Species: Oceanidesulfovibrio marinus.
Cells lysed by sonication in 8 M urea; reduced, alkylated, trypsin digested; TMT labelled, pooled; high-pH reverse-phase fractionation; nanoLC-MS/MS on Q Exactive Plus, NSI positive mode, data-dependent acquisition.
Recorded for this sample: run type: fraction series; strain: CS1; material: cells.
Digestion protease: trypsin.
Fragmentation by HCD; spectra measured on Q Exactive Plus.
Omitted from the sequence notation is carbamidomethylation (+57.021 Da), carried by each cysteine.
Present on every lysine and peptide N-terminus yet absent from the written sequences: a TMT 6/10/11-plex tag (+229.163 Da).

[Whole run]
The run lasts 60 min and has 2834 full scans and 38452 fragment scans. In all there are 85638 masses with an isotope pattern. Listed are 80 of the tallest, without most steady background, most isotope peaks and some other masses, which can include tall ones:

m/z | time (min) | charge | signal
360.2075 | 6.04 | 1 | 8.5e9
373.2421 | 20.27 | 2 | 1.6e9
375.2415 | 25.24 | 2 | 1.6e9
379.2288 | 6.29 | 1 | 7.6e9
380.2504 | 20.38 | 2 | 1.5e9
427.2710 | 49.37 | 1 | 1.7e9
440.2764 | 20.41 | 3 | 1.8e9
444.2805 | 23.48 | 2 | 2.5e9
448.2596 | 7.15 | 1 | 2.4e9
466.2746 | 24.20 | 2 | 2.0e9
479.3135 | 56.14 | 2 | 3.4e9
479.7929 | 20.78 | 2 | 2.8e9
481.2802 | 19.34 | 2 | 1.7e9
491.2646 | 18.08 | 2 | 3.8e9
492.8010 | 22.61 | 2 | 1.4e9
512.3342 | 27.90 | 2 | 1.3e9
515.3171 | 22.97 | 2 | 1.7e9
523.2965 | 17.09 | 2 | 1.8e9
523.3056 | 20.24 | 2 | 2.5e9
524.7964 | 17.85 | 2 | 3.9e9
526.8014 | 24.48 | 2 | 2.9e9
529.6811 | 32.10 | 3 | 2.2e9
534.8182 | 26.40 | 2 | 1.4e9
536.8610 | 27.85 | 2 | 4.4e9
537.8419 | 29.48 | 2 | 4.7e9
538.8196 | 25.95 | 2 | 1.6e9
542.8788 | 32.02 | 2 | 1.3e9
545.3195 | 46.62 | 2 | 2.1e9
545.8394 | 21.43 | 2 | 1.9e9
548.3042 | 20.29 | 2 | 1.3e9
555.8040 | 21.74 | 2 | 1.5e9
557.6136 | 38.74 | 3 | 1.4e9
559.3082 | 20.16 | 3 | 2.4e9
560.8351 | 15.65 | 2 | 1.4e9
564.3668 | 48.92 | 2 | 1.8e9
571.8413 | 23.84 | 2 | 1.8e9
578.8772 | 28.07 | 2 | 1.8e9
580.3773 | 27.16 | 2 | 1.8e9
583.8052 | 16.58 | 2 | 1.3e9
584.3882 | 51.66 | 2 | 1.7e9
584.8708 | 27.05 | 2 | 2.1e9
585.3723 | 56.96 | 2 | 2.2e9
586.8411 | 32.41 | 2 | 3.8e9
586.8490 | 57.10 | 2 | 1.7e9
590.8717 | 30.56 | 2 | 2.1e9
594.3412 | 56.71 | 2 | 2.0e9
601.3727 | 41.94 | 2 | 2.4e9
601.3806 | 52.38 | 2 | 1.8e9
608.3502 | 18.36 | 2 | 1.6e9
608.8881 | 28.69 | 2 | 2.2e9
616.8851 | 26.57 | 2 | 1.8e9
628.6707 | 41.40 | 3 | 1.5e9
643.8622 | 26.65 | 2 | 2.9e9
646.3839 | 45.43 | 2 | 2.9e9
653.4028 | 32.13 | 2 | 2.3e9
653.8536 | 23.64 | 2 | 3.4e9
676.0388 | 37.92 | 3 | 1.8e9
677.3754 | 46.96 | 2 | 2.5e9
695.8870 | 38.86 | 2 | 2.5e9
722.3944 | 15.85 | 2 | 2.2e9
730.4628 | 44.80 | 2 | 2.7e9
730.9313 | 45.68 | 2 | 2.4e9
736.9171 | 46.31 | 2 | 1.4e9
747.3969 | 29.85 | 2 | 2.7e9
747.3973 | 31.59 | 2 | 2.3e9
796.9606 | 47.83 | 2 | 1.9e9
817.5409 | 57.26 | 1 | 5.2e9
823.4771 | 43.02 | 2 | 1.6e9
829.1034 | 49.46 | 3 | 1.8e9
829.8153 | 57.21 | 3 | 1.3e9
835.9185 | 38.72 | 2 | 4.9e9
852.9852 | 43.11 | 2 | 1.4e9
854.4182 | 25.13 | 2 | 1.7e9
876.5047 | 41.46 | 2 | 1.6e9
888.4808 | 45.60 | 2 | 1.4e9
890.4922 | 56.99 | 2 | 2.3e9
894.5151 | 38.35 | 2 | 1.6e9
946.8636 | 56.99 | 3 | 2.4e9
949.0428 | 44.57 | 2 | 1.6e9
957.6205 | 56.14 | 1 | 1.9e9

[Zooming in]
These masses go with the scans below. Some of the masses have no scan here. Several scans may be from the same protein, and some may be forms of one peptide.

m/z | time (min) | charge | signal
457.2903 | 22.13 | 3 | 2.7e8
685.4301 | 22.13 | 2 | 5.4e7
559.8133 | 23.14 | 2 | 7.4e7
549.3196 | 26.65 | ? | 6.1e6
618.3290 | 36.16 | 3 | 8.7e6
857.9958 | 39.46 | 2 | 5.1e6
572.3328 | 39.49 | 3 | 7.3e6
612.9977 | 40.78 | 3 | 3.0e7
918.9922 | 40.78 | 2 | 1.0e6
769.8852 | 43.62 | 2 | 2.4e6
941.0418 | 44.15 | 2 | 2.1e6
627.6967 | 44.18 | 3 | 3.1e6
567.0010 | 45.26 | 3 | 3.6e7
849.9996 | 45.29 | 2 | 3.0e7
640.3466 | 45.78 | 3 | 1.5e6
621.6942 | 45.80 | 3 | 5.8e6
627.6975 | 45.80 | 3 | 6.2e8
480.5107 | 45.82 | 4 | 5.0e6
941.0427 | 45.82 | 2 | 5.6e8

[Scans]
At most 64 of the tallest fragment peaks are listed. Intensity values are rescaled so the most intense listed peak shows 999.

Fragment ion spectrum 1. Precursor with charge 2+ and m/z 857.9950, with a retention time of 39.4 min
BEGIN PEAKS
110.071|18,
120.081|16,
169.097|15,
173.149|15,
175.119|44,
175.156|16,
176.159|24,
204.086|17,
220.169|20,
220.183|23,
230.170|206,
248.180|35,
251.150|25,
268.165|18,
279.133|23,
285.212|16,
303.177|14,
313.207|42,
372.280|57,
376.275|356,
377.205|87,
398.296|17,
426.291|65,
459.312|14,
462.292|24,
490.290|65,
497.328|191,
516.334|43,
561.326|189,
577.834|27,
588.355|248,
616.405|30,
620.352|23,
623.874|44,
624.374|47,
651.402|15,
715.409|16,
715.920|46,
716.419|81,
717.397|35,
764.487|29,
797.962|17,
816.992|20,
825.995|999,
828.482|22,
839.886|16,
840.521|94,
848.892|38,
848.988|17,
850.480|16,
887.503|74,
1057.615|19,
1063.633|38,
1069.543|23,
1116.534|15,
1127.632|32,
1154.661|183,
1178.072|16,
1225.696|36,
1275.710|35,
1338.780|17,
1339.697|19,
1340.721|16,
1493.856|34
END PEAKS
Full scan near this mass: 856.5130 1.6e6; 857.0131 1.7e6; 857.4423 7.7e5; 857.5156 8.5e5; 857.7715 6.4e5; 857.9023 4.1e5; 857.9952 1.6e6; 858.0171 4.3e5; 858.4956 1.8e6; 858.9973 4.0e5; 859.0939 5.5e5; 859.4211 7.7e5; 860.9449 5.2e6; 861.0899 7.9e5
Interpretation: M(+15.99)IAPGIGLEPDK
P(correct): 99%
Protein: 2Fe-2S iron-sulfur cluster binding domain-containing protein (E8L03_11880, A0ABX6NH41)
Assigned peaks: 376.275 (y1), 588.355 (y3), 717.397 (y4), 887.503 (y6), 1057.615 (y8), 1154.661 (y9), 577.834 (y9²⁺), 1225.696 (y10), 1338.780 (y11), 377.205 (b1), 490.290 (b2), 561.326 (b3), 828.482 (b6), 1127.632 (b9), 426.291 (b2-CH4SO), 497.328 (b3-CH4SO), 651.402 (b5-CH4SO), 764.487 (b6-CH4SO), 1063.633 (b9-CH4SO), 1275.710 (b11-CH4SO), 462.292 (a2), 825.995 (prec-CH4SO²⁺), 848.988 (prec-H2O²⁺), 268.165 (int. PGI), 230.170 (cleaved tag)

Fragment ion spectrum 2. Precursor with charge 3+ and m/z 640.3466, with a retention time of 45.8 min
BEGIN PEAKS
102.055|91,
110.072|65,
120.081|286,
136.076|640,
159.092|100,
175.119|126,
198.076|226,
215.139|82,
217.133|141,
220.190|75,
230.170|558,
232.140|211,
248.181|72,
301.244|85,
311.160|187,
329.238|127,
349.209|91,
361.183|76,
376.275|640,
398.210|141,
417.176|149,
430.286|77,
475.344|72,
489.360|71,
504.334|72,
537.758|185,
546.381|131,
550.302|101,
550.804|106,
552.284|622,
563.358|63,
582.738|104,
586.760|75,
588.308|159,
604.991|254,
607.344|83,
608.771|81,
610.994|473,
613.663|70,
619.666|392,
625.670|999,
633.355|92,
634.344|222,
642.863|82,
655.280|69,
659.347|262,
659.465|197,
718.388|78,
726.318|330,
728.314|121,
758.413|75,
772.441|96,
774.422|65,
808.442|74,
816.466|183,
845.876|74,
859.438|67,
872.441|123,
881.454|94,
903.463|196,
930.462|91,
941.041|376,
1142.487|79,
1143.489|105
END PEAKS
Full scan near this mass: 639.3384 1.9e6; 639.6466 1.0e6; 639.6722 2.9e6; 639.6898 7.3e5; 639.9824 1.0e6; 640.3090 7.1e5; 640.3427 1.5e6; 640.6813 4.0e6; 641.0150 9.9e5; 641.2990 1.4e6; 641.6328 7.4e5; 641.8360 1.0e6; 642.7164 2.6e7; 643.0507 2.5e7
Interpretation: VTGTLDYGADLGLK with a calcium ion in place of two protons (+37.947 Da) (unlocalised)
P(correct): 90%
Protein: 2Fe-2S iron-sulfur cluster binding domain-containing protein (E8L03_11880, A0ABX6NH41)
Assigned peaks: 376.275 (y1), 489.360 (y2), 546.381 (y3), 659.465 (y4), 552.284 (y8²⁺), 329.238 (b1), 430.286 (b2), 816.466 (b6), 398.210 (y5-NH3²⁺), 301.244 (a1), 634.344 (prec-H2O³⁺), 136.076 (immonium Y), 230.170 (cleaved tag)

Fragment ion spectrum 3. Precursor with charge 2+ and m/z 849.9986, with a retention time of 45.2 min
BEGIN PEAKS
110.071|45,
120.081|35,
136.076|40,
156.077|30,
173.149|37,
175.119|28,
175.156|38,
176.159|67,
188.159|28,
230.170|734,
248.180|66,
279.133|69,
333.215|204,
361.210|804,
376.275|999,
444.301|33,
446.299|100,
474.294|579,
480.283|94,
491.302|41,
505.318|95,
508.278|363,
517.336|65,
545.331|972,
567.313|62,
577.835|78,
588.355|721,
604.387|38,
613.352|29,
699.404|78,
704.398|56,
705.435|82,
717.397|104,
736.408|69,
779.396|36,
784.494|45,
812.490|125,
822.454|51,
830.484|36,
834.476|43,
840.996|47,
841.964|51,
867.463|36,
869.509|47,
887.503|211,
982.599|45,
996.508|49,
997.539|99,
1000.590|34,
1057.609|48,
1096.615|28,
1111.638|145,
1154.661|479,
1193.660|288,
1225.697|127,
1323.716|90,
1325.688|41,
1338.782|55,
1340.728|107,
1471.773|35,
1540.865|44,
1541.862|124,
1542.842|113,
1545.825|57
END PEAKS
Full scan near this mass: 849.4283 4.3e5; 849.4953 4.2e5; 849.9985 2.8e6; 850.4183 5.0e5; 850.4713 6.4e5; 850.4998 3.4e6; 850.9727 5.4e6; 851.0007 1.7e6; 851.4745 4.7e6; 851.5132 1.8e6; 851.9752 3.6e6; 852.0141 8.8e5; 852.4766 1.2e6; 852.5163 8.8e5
Relative to scan 1, this peptide measures about 15.99 Da lighter. Recurring here: that scan's y3, y4, y6, y8, y9, y9²⁺, y10 and y11. Moved by the same mass: scan 1's b1 to 361.210, b2 to 474.294, b3 to 545.331, b6 to 812.490, b9 to 1111.638.
Interpretation: MIAPGIGLEPDK
P(correct): 99%
Protein: 2Fe-2S iron-sulfur cluster binding domain-containing protein (E8L03_11880, A0ABX6NH41)
Assigned peaks: 376.275 (y1), 491.302 (y2), 588.355 (y3), 717.397 (y4), 830.484 (y5), 887.503 (y6), 1000.590 (y7), 1057.609 (y8), 1154.661 (y9), 577.835 (y9²⁺), 1225.697 (y10), 613.352 (y10²⁺), 1338.782 (y11), 361.210 (b1), 474.294 (b2), 545.331 (b3), 699.404 (b5), 812.490 (b6), 869.509 (b7), 982.599 (b8), 1111.638 (b9), 1323.716 (b11), 333.215 (a1), 446.299 (a2), 517.336 (a3), 784.494 (a6), 840.996 (prec-H2O²⁺), 567.313 (int. PGIGLE), 230.170 (cleaved tag)

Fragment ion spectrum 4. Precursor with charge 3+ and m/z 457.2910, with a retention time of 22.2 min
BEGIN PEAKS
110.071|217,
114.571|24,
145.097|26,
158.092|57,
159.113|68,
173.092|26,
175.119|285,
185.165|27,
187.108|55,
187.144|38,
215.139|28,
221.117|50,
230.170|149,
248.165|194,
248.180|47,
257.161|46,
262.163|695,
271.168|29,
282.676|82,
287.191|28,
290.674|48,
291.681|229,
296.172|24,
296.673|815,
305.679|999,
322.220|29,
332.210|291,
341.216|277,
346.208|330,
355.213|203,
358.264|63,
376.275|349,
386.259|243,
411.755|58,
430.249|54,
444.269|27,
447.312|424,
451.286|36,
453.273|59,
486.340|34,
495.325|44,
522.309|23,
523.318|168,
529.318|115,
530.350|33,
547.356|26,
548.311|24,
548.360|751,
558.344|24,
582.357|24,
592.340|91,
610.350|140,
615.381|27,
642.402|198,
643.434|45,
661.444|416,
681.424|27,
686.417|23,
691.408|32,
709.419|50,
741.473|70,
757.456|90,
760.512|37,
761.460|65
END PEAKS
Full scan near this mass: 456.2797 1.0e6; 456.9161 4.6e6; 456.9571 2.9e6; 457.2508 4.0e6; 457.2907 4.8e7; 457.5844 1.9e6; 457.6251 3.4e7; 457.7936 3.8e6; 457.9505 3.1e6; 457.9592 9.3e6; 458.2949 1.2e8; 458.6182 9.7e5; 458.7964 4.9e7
Interpretation: GVHSVLTAK
P(correct): 99%
Protein: 2Fe-2S iron-sulfur cluster binding domain-containing protein (E8L03_11880, A0ABX6NH41)
Assigned peaks: 376.275 (y1), 447.312 (y2), 548.360 (y3), 661.444 (y4), 760.512 (y5), 287.191 (b1), 386.259 (b2), 523.318 (b3), 262.163 (b3²⁺), 610.350 (b4), 305.679 (b4²⁺), 709.419 (b5), 355.213 (b5²⁺), 411.755 (b6²⁺), 530.350 (y3-H2O), 643.434 (y4-H2O), 322.220 (y4-H2O²⁺), 592.340 (b4-H2O), 296.673 (b4-H2O²⁺), 691.408 (b5-H2O), 346.208 (b5-H2O²⁺), 453.273 (b7-H2O²⁺), 358.264 (a2), 495.325 (a3), 582.357 (a4), 681.424 (a5), 451.286 (prec-H2O³⁺), 145.097 (int. TA-CO), 159.113 (int. SV-CO), 173.092 (int. TA), 187.108 (int. SV), 187.144 (int. LT-CO), 215.139 (int. LT), 110.071 (immonium H), 230.170 (cleaved tag)

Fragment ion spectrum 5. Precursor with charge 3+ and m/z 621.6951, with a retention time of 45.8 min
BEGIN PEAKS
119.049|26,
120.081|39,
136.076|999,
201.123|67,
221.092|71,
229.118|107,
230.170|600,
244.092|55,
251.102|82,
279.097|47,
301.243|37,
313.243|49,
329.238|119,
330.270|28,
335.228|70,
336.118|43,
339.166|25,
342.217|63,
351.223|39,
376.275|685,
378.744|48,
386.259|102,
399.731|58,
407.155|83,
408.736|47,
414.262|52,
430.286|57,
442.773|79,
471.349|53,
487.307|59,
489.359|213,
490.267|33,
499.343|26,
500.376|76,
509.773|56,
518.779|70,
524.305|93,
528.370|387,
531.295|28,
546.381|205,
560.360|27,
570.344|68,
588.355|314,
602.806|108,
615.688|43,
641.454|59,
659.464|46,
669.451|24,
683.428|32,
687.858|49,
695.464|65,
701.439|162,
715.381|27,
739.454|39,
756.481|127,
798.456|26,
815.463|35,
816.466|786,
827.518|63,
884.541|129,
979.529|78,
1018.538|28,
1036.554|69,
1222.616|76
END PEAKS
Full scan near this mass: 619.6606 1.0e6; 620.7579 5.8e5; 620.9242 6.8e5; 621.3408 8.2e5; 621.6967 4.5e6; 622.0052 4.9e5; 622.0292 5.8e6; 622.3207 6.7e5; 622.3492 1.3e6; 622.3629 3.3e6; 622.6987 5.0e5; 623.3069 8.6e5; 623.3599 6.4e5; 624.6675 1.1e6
Against scan 2, the neutral mass is about 55.95 Da lighter. Shared peaks include that scan's b1, b2, b6, y1, y2, y3 and y4. Moved by the same mass, divided by the ion's charge: that scan's y8²⁺ to 524.305.
Interpretation: VTGTLDYGAD(-18.01)LGLK
P(correct): 85%
Could also be: none of these (prob. 15%)
Protein: 2Fe-2S iron-sulfur cluster binding domain-containing protein (E8L03_11880, A0ABX6NH41)
Assigned peaks: 376.275 (y1), 489.359 (y2), 546.381 (y3), 659.464 (y4), 756.481 (y5), 378.744 (y5²⁺), 827.518 (y6), 414.262 (y6²⁺), 884.541 (y7), 442.773 (y7²⁺), 524.305 (y8²⁺), 329.238 (b1), 430.286 (b2), 487.307 (b3), 588.355 (b4), 701.439 (b5), 816.466 (b6), 979.529 (b7), 1036.554 (b8), 471.349 (y2-H2O), 528.370 (y3-H2O), 641.454 (y4-H2O), 739.454 (y5-NH3), 570.344 (b4-H2O), 683.428 (b5-H2O), 798.456 (b6-H2O), 1018.538 (b8-H2O), 301.243 (a1), 560.360 (a4), 615.688 (prec-H2O³⁺), 201.123 (int. LD-CO), 221.092 (int. YG), 229.118 (int. LD), 251.102 (int. DY-CO), 279.097 (int. DY), 336.118 (int. DYG), 339.166 (int. GAD(-18.01)L), 407.155 (int. DYGA), 136.076 (immonium Y), 230.170 (cleaved tag)

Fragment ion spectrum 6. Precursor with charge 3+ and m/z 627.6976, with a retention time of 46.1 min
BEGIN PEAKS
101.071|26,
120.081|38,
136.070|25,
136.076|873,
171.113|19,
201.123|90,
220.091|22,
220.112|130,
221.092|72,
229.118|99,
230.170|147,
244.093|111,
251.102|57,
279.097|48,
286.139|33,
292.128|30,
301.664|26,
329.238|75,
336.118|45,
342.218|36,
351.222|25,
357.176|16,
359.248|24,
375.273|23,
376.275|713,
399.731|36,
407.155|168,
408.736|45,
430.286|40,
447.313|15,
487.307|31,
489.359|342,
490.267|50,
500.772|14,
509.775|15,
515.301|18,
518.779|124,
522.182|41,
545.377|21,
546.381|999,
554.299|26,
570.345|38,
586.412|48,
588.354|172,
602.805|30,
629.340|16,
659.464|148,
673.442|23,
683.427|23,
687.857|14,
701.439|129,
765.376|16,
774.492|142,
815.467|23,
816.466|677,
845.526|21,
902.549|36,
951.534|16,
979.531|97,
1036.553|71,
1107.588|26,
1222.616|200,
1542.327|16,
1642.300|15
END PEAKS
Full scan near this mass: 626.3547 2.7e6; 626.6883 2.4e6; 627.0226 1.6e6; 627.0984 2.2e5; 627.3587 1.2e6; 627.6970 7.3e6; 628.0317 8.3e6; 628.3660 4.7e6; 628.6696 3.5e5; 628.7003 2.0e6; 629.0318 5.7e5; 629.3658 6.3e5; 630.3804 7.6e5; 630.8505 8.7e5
Against scan 5, this peptide measures about 18.01 Da heavier. Recurring here: that scan's b5, b6, b7, b8, y1, y2, y3 and y4. Shifted by that mass: that scan's y5 to 774.492, y6 to 845.526, y7 to 902.549.
Interpretation: VTGTLDYGADLGLK
P(correct): 99%
Protein: 2Fe-2S iron-sulfur cluster binding domain-containing protein (E8L03_11880, A0ABX6NH41)
Assigned peaks: 376.275 (y1), 489.359 (y2), 546.381 (y3), 659.464 (y4), 774.492 (y5), 845.526 (y6), 902.549 (y7), 329.238 (b1), 430.286 (b2), 487.307 (b3), 588.354 (b4), 701.439 (b5), 816.466 (b6), 979.531 (b7), 1036.553 (b8), 1107.588 (b9), 1222.616 (b10), 359.248 (y1-NH3), 570.345 (b4-H2O), 683.427 (b5-H2O), 673.442 (a5), 951.534 (a7), 171.113 (int. LG), 201.123 (int. LD-CO), 221.092 (int. YG), 229.118 (int. LD), 244.093 (int. GAD), 251.102 (int. DY-CO), 279.097 (int. DY), 286.139 (int. DLG), 292.128 (int. YGA), 336.118 (int. DYG), 357.176 (int. GADL), 407.155 (int. DYGA), 136.076 (immonium Y), 230.170 (cleaved tag)

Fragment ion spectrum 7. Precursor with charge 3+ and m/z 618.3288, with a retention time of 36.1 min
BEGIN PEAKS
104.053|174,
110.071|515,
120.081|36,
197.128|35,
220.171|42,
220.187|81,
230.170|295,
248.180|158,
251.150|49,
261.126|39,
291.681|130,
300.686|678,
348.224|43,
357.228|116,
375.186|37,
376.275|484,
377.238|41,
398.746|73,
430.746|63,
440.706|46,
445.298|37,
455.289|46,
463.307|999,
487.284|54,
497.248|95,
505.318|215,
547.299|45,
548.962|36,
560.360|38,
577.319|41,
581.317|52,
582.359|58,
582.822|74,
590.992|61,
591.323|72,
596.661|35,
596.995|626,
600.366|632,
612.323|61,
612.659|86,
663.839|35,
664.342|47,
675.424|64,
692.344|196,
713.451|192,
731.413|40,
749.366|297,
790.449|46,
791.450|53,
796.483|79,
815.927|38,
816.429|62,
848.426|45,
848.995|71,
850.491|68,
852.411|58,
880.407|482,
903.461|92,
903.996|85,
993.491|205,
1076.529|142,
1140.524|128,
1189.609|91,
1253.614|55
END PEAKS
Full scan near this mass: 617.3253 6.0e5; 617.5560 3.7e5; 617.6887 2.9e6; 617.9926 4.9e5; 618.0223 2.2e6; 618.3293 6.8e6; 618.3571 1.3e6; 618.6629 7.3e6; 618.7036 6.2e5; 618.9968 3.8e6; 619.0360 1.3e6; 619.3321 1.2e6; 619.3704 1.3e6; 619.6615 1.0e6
Interpretation: FAEDGMLM(+15.99)IHSK
P(correct): 99%
Protein: 2Fe-2S iron-sulfur cluster binding domain-containing protein (E8L03_11880, A0ABX6NH41)
Assigned peaks: 376.275 (y1), 463.307 (y2), 600.366 (y3), 300.686 (y3²⁺), 713.451 (y4), 357.228 (y4²⁺), 430.746 (y5²⁺), 487.284 (y6²⁺), 581.317 (y8²⁺), 377.238 (b1), 577.319 (b3), 692.344 (b4), 749.366 (b5), 880.407 (b6), 993.491 (b7), 1140.524 (b8), 1253.614 (b9), 445.298 (y2-H2O), 582.359 (y3-H2O), 291.681 (y3-H2O²⁺), 348.224 (y4-H2O²⁺), 796.483 (y5-CH4SO), 398.746 (y5-CH4SO²⁺), 455.289 (y6-CH4SO²⁺), 1076.529 (b8-CH4SO), 1189.609 (b9-CH4SO), 852.411 (a6), 596.995 (prec-CH4SO³⁺), 612.323 (prec-H2O³⁺), 251.150 (int. IH), 261.126 (int. LM(+15.99)), 104.053 (immonium M), 110.071 (immonium H), 120.081 (immonium F), 230.170 (cleaved tag), 612.659 (prec-H2O³⁺ isotope)

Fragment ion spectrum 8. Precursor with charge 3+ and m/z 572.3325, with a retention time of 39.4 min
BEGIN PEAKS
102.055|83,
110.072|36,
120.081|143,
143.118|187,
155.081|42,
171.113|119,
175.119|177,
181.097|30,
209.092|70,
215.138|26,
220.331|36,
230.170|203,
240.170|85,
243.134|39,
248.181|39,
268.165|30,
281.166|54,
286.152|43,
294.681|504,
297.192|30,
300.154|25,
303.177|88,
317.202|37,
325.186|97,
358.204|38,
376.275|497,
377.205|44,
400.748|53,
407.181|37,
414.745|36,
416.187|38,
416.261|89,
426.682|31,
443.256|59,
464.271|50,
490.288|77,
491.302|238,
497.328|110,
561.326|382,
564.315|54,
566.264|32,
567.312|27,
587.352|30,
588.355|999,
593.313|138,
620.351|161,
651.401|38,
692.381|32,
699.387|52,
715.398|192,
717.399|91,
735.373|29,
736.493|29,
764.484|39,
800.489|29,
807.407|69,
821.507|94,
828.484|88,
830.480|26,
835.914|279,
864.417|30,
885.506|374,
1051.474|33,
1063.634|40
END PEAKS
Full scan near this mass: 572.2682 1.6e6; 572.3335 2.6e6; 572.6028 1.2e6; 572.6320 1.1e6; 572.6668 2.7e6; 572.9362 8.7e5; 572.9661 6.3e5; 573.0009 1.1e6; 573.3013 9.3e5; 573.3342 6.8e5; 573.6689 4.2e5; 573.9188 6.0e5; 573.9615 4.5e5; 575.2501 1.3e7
Same neutral mass as scan 1, at another charge and at about the same time. The peaks in common include that scan's b1, b2, b3, b6, y1, y3 and y4.
Interpretation: M(+15.99)IAPGIGLEPDK
P(correct): 99%
Protein: 2Fe-2S iron-sulfur cluster binding domain-containing protein (E8L03_11880, A0ABX6NH41)
Assigned peaks: 376.275 (y1), 491.302 (y2), 588.355 (y3), 294.681 (y3²⁺), 717.399 (y4), 830.480 (y5), 377.205 (b1), 490.288 (b2), 561.326 (b3), 715.398 (b5), 828.484 (b6), 885.506 (b7), 699.387 (y4-H2O), 497.328 (b3-CH4SO), 651.401 (b5-CH4SO), 764.484 (b6-CH4SO), 821.507 (b7-CH4SO), 1063.634 (b9-CH4SO), 800.489 (a6), 143.118 (int. GI-CO), 155.081 (int. PG), 171.113 (int. GI), 215.138 (int. LE-CO), 243.134 (int. LE), 268.165 (int. PGI), 300.154 (int. GLE), 325.186 (int. PGIG), 567.312 (int. PGIGLE), 102.055 (immonium E), 230.170 (cleaved tag)

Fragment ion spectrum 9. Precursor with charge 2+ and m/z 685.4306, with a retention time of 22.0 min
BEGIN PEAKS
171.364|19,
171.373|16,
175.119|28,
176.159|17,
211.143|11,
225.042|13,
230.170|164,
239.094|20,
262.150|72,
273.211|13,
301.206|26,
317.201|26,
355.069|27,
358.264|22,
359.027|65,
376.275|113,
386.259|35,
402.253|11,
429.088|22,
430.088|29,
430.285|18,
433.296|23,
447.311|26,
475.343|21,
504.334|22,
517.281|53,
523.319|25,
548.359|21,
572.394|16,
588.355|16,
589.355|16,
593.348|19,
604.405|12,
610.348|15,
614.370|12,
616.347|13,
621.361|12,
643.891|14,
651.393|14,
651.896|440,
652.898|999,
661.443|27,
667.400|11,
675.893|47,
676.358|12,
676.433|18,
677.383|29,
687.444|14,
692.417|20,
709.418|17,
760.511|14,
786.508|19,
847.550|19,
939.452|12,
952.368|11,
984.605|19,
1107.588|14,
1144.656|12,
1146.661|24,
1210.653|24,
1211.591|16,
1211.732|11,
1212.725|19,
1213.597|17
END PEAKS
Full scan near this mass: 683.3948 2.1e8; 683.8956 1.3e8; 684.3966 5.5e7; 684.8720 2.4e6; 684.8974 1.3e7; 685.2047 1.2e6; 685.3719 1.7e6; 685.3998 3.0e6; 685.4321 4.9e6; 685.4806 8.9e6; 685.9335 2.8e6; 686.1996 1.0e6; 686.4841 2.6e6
The same neutral mass as scan 4, at another charge and at about the same time. The peaks in common include that scan's b3, b4, b5, y1, y2, y3, y4 and y5.
Interpretation: GVHSVLTAK
P(correct): 90%
Protein: 2Fe-2S iron-sulfur cluster binding domain-containing protein (E8L03_11880, A0ABX6NH41)
Assigned peaks: 376.275 (y1), 447.311 (y2), 548.359 (y3), 661.443 (y4), 760.511 (y5), 847.550 (y6), 984.605 (y7), 386.259 (b2), 523.319 (b3), 610.348 (b4), 709.418 (b5), 430.285 (y2-NH3), 358.264 (a2), 230.170 (cleaved tag)

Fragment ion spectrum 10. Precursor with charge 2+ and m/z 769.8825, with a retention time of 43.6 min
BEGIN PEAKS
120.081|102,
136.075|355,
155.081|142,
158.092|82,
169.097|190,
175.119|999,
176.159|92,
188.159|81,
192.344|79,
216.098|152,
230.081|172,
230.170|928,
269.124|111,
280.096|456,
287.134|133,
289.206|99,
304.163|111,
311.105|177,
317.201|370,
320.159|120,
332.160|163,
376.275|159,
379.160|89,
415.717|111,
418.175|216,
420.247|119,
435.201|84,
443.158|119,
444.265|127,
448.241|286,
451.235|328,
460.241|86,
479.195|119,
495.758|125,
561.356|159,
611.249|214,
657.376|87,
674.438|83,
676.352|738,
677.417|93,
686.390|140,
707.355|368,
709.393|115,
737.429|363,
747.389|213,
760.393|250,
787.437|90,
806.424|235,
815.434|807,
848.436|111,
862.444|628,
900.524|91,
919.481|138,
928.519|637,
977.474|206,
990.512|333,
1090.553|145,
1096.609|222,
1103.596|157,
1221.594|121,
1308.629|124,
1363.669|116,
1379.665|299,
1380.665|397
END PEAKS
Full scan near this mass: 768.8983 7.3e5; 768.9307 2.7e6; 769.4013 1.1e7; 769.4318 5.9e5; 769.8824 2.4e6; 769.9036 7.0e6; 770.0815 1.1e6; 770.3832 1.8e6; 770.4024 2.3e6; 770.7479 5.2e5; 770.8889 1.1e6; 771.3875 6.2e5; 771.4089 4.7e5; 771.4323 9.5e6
Interpretation: VDLEELPAYM(+15.99)N
P(correct): 99%
Protein: 2Fe-2S iron-sulfur cluster binding domain-containing protein (E8L03_11880, A0ABX6NH41)
Assigned peaks: 280.096 (y2), 443.158 (y3), 611.249 (y5), 444.265 (b2), 686.390 (b4), 815.434 (b5), 928.519 (b6), 1096.609 (b8), 216.098 (y2-CH4SO), 379.160 (y3-CH4SO), 787.437 (a5), 900.524 (a6), 332.160 (int. PAY), 479.195 (int. PAYM(+15.99)), 136.075 (immonium Y), 230.170 (cleaved tag)

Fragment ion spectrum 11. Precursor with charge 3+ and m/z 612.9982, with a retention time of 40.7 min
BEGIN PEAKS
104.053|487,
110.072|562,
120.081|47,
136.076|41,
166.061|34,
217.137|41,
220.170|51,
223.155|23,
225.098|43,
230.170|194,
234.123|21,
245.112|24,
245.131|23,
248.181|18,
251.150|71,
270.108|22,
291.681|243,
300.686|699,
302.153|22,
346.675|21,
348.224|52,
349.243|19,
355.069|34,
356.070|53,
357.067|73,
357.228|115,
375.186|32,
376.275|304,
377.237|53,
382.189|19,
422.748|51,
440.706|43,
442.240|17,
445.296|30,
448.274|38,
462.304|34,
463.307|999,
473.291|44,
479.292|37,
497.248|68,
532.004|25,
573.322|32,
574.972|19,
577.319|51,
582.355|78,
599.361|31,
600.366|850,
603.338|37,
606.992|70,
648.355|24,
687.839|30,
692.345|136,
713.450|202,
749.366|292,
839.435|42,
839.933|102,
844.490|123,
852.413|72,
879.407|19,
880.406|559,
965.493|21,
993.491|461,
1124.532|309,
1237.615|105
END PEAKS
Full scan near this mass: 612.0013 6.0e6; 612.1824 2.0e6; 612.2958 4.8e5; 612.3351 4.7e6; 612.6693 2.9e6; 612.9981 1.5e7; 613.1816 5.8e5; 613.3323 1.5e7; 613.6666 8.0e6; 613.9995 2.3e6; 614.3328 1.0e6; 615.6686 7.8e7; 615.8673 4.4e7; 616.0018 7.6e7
Compared with scan 7, the neutral mass is about 15.99 Da lighter. The peaks in common include that scan's b6, b7, y1, y2, y3, y3²⁺, y4 and y4²⁺. Moved by the same mass, divided by the ion's charge: that scan's b8 to 1124.532, b9 to 1237.615, y5²⁺ to 422.748, y6²⁺ to 479.292, y8²⁺ to 573.322.
Interpretation: FAEDGMLMIHSK
P(correct): 99%
Protein: 2Fe-2S iron-sulfur cluster binding domain-containing protein (E8L03_11880, A0ABX6NH41)
Assigned peaks: 376.275 (y1), 463.307 (y2), 600.366 (y3), 300.686 (y3²⁺), 713.450 (y4), 357.228 (y4²⁺), 844.490 (y5), 422.748 (y5²⁺), 479.292 (y6²⁺), 573.322 (y8²⁺), 377.237 (b1), 448.274 (b2), 577.319 (b3), 692.345 (b4), 749.366 (b5), 880.406 (b6), 993.491 (b7), 1124.532 (b8), 1237.615 (b9), 687.839 (b10²⁺), 445.296 (y2-H2O), 223.155 (y2-H2O²⁺), 582.355 (y3-H2O), 291.681 (y3-H2O²⁺), 348.224 (y4-H2O²⁺), 349.243 (a1), 852.413 (a6), 965.493 (a7), 606.992 (prec-H2O³⁺), 217.137 (int. ML-CO), 225.098 (int. HS), 245.131 (int. ML), 251.150 (int. IH), 302.153 (int. GML), 382.189 (int. MIH), 104.053 (immonium M), 110.072 (immonium H), 120.081 (immonium F), 230.170 (cleaved tag)

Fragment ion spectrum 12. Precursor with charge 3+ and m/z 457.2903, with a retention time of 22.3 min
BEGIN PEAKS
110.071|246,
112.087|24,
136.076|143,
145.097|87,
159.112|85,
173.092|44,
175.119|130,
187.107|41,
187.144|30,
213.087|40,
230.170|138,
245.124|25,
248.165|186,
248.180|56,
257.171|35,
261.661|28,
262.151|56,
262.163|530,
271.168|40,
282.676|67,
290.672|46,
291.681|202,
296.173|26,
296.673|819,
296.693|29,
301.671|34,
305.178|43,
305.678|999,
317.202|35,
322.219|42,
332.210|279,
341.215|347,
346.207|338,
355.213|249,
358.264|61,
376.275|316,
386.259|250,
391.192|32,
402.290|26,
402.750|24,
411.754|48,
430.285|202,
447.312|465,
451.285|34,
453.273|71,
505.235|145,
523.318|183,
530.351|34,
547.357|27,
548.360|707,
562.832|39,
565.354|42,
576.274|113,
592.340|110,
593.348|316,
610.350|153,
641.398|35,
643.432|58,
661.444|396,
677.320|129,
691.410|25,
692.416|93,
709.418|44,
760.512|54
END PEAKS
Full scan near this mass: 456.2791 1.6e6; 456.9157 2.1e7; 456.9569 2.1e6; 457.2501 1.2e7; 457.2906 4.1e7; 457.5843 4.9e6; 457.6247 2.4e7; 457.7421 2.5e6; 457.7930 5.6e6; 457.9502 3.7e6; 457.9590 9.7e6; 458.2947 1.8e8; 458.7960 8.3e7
The same precursor as scan 4 and at about the same time. Recurring here: that scan's b5, b5²⁺, b6²⁺, y1, y2, y3, y4 and y5.
Interpretation: GVHSVLTAK
P(correct): 99%
Protein: 2Fe-2S iron-sulfur cluster binding domain-containing protein (E8L03_11880, A0ABX6NH41)
Assigned peaks: 376.275 (y1), 447.312 (y2), 548.360 (y3), 661.444 (y4), 760.512 (y5), 386.259 (b2), 523.318 (b3), 262.163 (b3²⁺), 610.350 (b4), 305.678 (b4²⁺), 709.418 (b5), 355.213 (b5²⁺), 411.754 (b6²⁺), 430.285 (y2-NH3), 530.351 (y3-H2O), 643.432 (y4-H2O), 322.219 (y4-H2O²⁺), 592.340 (b4-H2O), 296.673 (b4-H2O²⁺), 691.410 (b5-H2O), 346.207 (b5-H2O²⁺), 402.750 (b6-H2O²⁺), 453.273 (b7-H2O²⁺), 358.264 (a2), 451.285 (prec-H2O³⁺), 145.097 (int. TA-CO), 159.112 (int. SV-CO), 173.092 (int. TA), 187.107 (int. SV), 110.071 (immonium H), 230.170 (cleaved tag)

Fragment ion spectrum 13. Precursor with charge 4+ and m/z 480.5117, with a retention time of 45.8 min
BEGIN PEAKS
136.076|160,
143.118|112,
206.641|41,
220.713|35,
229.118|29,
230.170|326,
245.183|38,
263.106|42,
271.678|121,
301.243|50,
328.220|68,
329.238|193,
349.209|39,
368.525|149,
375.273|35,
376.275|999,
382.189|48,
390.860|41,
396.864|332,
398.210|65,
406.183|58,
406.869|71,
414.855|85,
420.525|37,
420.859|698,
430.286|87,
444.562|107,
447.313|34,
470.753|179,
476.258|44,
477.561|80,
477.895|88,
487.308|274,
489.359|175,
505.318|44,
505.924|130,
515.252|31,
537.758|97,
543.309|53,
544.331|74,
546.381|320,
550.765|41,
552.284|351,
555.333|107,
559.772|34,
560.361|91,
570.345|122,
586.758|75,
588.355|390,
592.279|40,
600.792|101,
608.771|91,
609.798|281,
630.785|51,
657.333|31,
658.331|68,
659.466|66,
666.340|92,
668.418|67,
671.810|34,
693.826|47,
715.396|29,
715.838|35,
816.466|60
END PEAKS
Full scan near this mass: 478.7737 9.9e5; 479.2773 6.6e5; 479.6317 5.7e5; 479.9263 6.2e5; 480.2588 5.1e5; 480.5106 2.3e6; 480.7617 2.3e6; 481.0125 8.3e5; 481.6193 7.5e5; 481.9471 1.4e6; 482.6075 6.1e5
Same neutral mass as scan 2, at another charge and at about the same time. The peaks in common include scan 2's b1, b2, b6, y1, y2, y3, y4 and y8²⁺.
Interpretation: VTGTLDYGADLGLK + a calcium ion in place of two protons (+37.947 Da) (site open)
P(correct): 90%
Protein: 2Fe-2S iron-sulfur cluster binding domain-containing protein (E8L03_11880, A0ABX6NH41)
Assigned peaks: 376.275 (y1), 489.359 (y2), 245.183 (y2²⁺), 546.381 (y3), 659.466 (y4), 470.753 (y7²⁺), 552.284 (y8²⁺), 609.798 (y9²⁺), 666.340 (y10²⁺), 329.238 (b1), 430.286 (b2), 487.308 (b3), 588.355 (b4), 816.466 (b6), 398.210 (y5-NH3²⁺), 600.792 (y9-H2O²⁺), 657.333 (y10-H2O²⁺), 570.345 (b4-H2O), 301.243 (a1), 560.361 (a4), 476.258 (prec-NH3⁴⁺), 229.118 (int. LD), 136.076 (immonium Y), 230.170 (cleaved tag)

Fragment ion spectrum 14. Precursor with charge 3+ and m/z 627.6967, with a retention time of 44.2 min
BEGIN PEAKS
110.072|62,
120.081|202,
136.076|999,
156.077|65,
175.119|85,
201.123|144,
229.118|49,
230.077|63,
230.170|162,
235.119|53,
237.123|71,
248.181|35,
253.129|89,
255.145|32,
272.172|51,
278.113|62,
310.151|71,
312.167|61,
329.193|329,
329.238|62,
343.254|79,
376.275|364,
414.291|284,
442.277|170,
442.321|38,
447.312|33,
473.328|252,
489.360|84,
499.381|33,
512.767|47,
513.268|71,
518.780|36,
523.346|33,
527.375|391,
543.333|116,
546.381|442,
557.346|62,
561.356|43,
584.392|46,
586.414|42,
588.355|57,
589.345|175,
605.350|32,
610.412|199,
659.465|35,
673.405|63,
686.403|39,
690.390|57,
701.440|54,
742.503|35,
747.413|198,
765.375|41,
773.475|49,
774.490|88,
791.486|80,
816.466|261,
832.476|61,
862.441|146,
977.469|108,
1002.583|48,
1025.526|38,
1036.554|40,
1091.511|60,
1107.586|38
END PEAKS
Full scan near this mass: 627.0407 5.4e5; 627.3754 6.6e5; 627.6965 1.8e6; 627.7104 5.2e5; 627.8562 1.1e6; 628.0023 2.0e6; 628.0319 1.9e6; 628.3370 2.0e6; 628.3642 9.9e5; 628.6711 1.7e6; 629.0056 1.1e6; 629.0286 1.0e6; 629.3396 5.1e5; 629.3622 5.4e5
The same precursor as scan 6, but 2 min earlier. The peaks in common include scan 6's b6, b8, b9, y1, y2, y3, y4 and y5.
Interpretation: VTGTLDYGADLGLK
P(correct): 99%
Protein: 2Fe-2S iron-sulfur cluster binding domain-containing protein (E8L03_11880, A0ABX6NH41)
Assigned peaks: 376.275 (y1), 489.360 (y2), 546.381 (y3), 659.465 (y4), 774.490 (y5), 329.238 (b1), 588.355 (b4), 701.440 (b5), 816.466 (b6), 1036.554 (b8), 1107.586 (b9), 136.076 (immonium Y), 230.170 (cleaved tag)

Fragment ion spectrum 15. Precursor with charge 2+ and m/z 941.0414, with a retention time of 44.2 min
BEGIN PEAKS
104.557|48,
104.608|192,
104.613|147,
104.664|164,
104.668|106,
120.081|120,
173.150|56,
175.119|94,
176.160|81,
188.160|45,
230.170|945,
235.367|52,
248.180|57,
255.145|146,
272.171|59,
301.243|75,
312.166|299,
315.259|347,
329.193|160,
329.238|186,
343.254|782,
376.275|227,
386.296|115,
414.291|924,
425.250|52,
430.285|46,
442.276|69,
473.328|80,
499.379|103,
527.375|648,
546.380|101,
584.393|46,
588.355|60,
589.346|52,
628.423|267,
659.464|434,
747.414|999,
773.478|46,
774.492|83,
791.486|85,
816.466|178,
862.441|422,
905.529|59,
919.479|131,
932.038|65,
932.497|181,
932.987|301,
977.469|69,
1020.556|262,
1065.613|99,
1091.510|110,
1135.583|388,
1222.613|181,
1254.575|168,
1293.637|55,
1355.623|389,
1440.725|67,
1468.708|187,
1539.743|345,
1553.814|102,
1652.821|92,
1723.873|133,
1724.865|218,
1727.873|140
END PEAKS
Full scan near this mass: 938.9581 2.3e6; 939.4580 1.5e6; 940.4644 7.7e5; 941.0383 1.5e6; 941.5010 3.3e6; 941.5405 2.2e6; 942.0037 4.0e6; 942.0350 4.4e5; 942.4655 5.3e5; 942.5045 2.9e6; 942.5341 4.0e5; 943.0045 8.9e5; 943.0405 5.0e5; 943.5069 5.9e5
Same neutral mass as scan 14, at another charge and at about the same time. Recurring here: scan 14's b1, b4, b6, y1, y3, y4 and y5.
Interpretation: VTGTLDYGADLGLK
P(correct): 90%
Protein: 2Fe-2S iron-sulfur cluster binding domain-containing protein (E8L03_11880, A0ABX6NH41)
Assigned peaks: 376.275 (y1), 546.380 (y3), 659.464 (y4), 774.492 (y5), 1065.613 (y8), 329.238 (b1), 430.285 (b2), 588.355 (b4), 816.466 (b6), 1222.613 (b10), 301.243 (a1), 932.038 (prec-H2O²⁺), 230.170 (cleaved tag)
Looks chimeric with: LAITYNDDGTFIGPR/2 at m/z 941.50, with 175.119 (y1), 272.171 (y2), 329.193 (y3), 414.291 (b2), 442.276 (y4), 527.375 (b3), 589.346 (y5), 628.423 (b4), 747.414 (y7), 791.486 (b5), 862.441 (y8), 905.529 (b6), 977.469 (y9), 1020.556 (b7), 1091.510 (y10), 1135.583 (b8), 1254.575 (y11), 1355.623 (y12), 1440.725 (b11), 1468.708 (y13), 1539.743 (y14)

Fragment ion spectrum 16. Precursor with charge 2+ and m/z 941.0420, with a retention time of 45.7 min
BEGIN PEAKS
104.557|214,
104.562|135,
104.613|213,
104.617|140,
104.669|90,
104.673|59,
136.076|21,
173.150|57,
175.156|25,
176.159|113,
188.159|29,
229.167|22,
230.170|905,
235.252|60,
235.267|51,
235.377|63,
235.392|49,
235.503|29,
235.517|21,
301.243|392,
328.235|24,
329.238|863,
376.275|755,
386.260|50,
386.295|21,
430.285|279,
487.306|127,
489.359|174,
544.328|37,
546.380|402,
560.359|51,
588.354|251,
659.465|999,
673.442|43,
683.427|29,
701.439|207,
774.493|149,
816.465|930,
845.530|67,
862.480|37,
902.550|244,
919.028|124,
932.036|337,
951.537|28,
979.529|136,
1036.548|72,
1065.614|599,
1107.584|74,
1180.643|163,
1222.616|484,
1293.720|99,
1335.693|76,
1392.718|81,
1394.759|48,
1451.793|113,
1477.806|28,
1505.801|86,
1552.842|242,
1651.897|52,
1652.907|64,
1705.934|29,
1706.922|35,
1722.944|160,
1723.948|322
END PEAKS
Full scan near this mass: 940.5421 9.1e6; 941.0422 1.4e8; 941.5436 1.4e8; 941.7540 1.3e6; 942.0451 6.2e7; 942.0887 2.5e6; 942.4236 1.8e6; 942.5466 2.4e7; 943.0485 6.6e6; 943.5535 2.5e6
The same neutral mass as scan 14, at another charge, but 2 min later. Recurring here: scan 14's b6, b8, b9, y1, y2, y3, y4 and y5.
Interpretation: VTGTLDYGADLGLK
P(correct): 99%
Protein: 2Fe-2S iron-sulfur cluster binding domain-containing protein (E8L03_11880, A0ABX6NH41)
Assigned peaks: 376.275 (y1), 489.359 (y2), 546.380 (y3), 659.465 (y4), 774.493 (y5), 845.530 (y6), 902.550 (y7), 1065.614 (y8), 1180.643 (y9), 1293.720 (y10), 1394.759 (y11), 1451.793 (y12), 1552.842 (y13), 329.238 (b1), 430.285 (b2), 487.306 (b3), 588.354 (b4), 701.439 (b5), 816.465 (b6), 979.529 (b7), 1036.548 (b8), 1107.584 (b9), 1222.616 (b10), 1335.693 (b11), 1392.718 (b12), 1505.801 (b13), 683.427 (b5-H2O), 301.243 (a1), 560.359 (a4), 673.442 (a5), 951.537 (a7), 1477.806 (a13), 932.036 (prec-H2O²⁺), 136.076 (immonium Y), 230.170 (cleaved tag)

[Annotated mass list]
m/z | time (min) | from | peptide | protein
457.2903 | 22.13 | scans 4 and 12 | GVHSVLTAK | 2Fe-2S iron-sulfur cluster binding domain-containing protein (A0ABX6NH41)
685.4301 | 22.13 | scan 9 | GVHSVLTAK | 2Fe-2S iron-sulfur cluster binding domain-containing protein (A0ABX6NH41)
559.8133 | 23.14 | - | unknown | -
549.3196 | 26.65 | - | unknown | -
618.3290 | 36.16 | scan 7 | FAEDGMLM(+15.99)IHSK | 2Fe-2S iron-sulfur cluster binding domain-containing protein (A0ABX6NH41)
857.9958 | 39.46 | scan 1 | M(+15.99)IAPGIGLEPDK | 2Fe-2S iron-sulfur cluster binding domain-containing protein (A0ABX6NH41)
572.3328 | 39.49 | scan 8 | M(+15.99)IAPGIGLEPDK | 2Fe-2S iron-sulfur cluster binding domain-containing protein (A0ABX6NH41)
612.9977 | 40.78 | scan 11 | FAEDGMLMIHSK | 2Fe-2S iron-sulfur cluster binding domain-containing protein (A0ABX6NH41)
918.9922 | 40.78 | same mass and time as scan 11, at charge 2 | FAEDGMLMIHSK | 2Fe-2S iron-sulfur cluster binding domain-containing protein (A0ABX6NH41)
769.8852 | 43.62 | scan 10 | VDLEELPAYM(+15.99)N | 2Fe-2S iron-sulfur cluster binding domain-containing protein (A0ABX6NH41)
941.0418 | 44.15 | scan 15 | VTGTLDYGADLGLK | 2Fe-2S iron-sulfur cluster binding domain-containing protein (A0ABX6NH41)
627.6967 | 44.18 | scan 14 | VTGTLDYGADLGLK | 2Fe-2S iron-sulfur cluster binding domain-containing protein (A0ABX6NH41)
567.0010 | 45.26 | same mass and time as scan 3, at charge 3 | MIAPGIGLEPDK | 2Fe-2S iron-sulfur cluster binding domain-containing protein (A0ABX6NH41)
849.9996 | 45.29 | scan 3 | MIAPGIGLEPDK | 2Fe-2S iron-sulfur cluster binding domain-containing protein (A0ABX6NH41)
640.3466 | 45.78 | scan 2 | VTGTLDYGADLGLK and a calcium ion in place of two protons (+37.947 Da), position not fixed by the fragments | 2Fe-2S iron-sulfur cluster binding domain-containing protein (A0ABX6NH41)
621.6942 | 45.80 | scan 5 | VTGTLDYGAD(-18.01)LGLK | 2Fe-2S iron-sulfur cluster binding domain-containing protein (A0ABX6NH41)
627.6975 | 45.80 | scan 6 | VTGTLDYGADLGLK | 2Fe-2S iron-sulfur cluster binding domain-containing protein (A0ABX6NH41)
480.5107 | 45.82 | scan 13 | VTGTLDYGADLGLK plus a calcium ion in place of two protons (+37.947 Da), site not determined | 2Fe-2S iron-sulfur cluster binding domain-containing protein (A0ABX6NH41)
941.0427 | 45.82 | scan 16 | VTGTLDYGADLGLK | 2Fe-2S iron-sulfur cluster binding domain-containing protein (A0ABX6NH41)

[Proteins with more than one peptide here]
- Scans 1, 2, 3, 4, 5, 6, 7, 8, 9, 10, 11, 12, 13, 14, 15 and 16: 5 peptides of 2Fe-2S iron-sulfur cluster binding domain-containing protein (E8L03_11880, A0ABX6NH41). These scans cover residues 189-202, 235-243, 302-312, 377-388 and 398-409 of its 907 residues.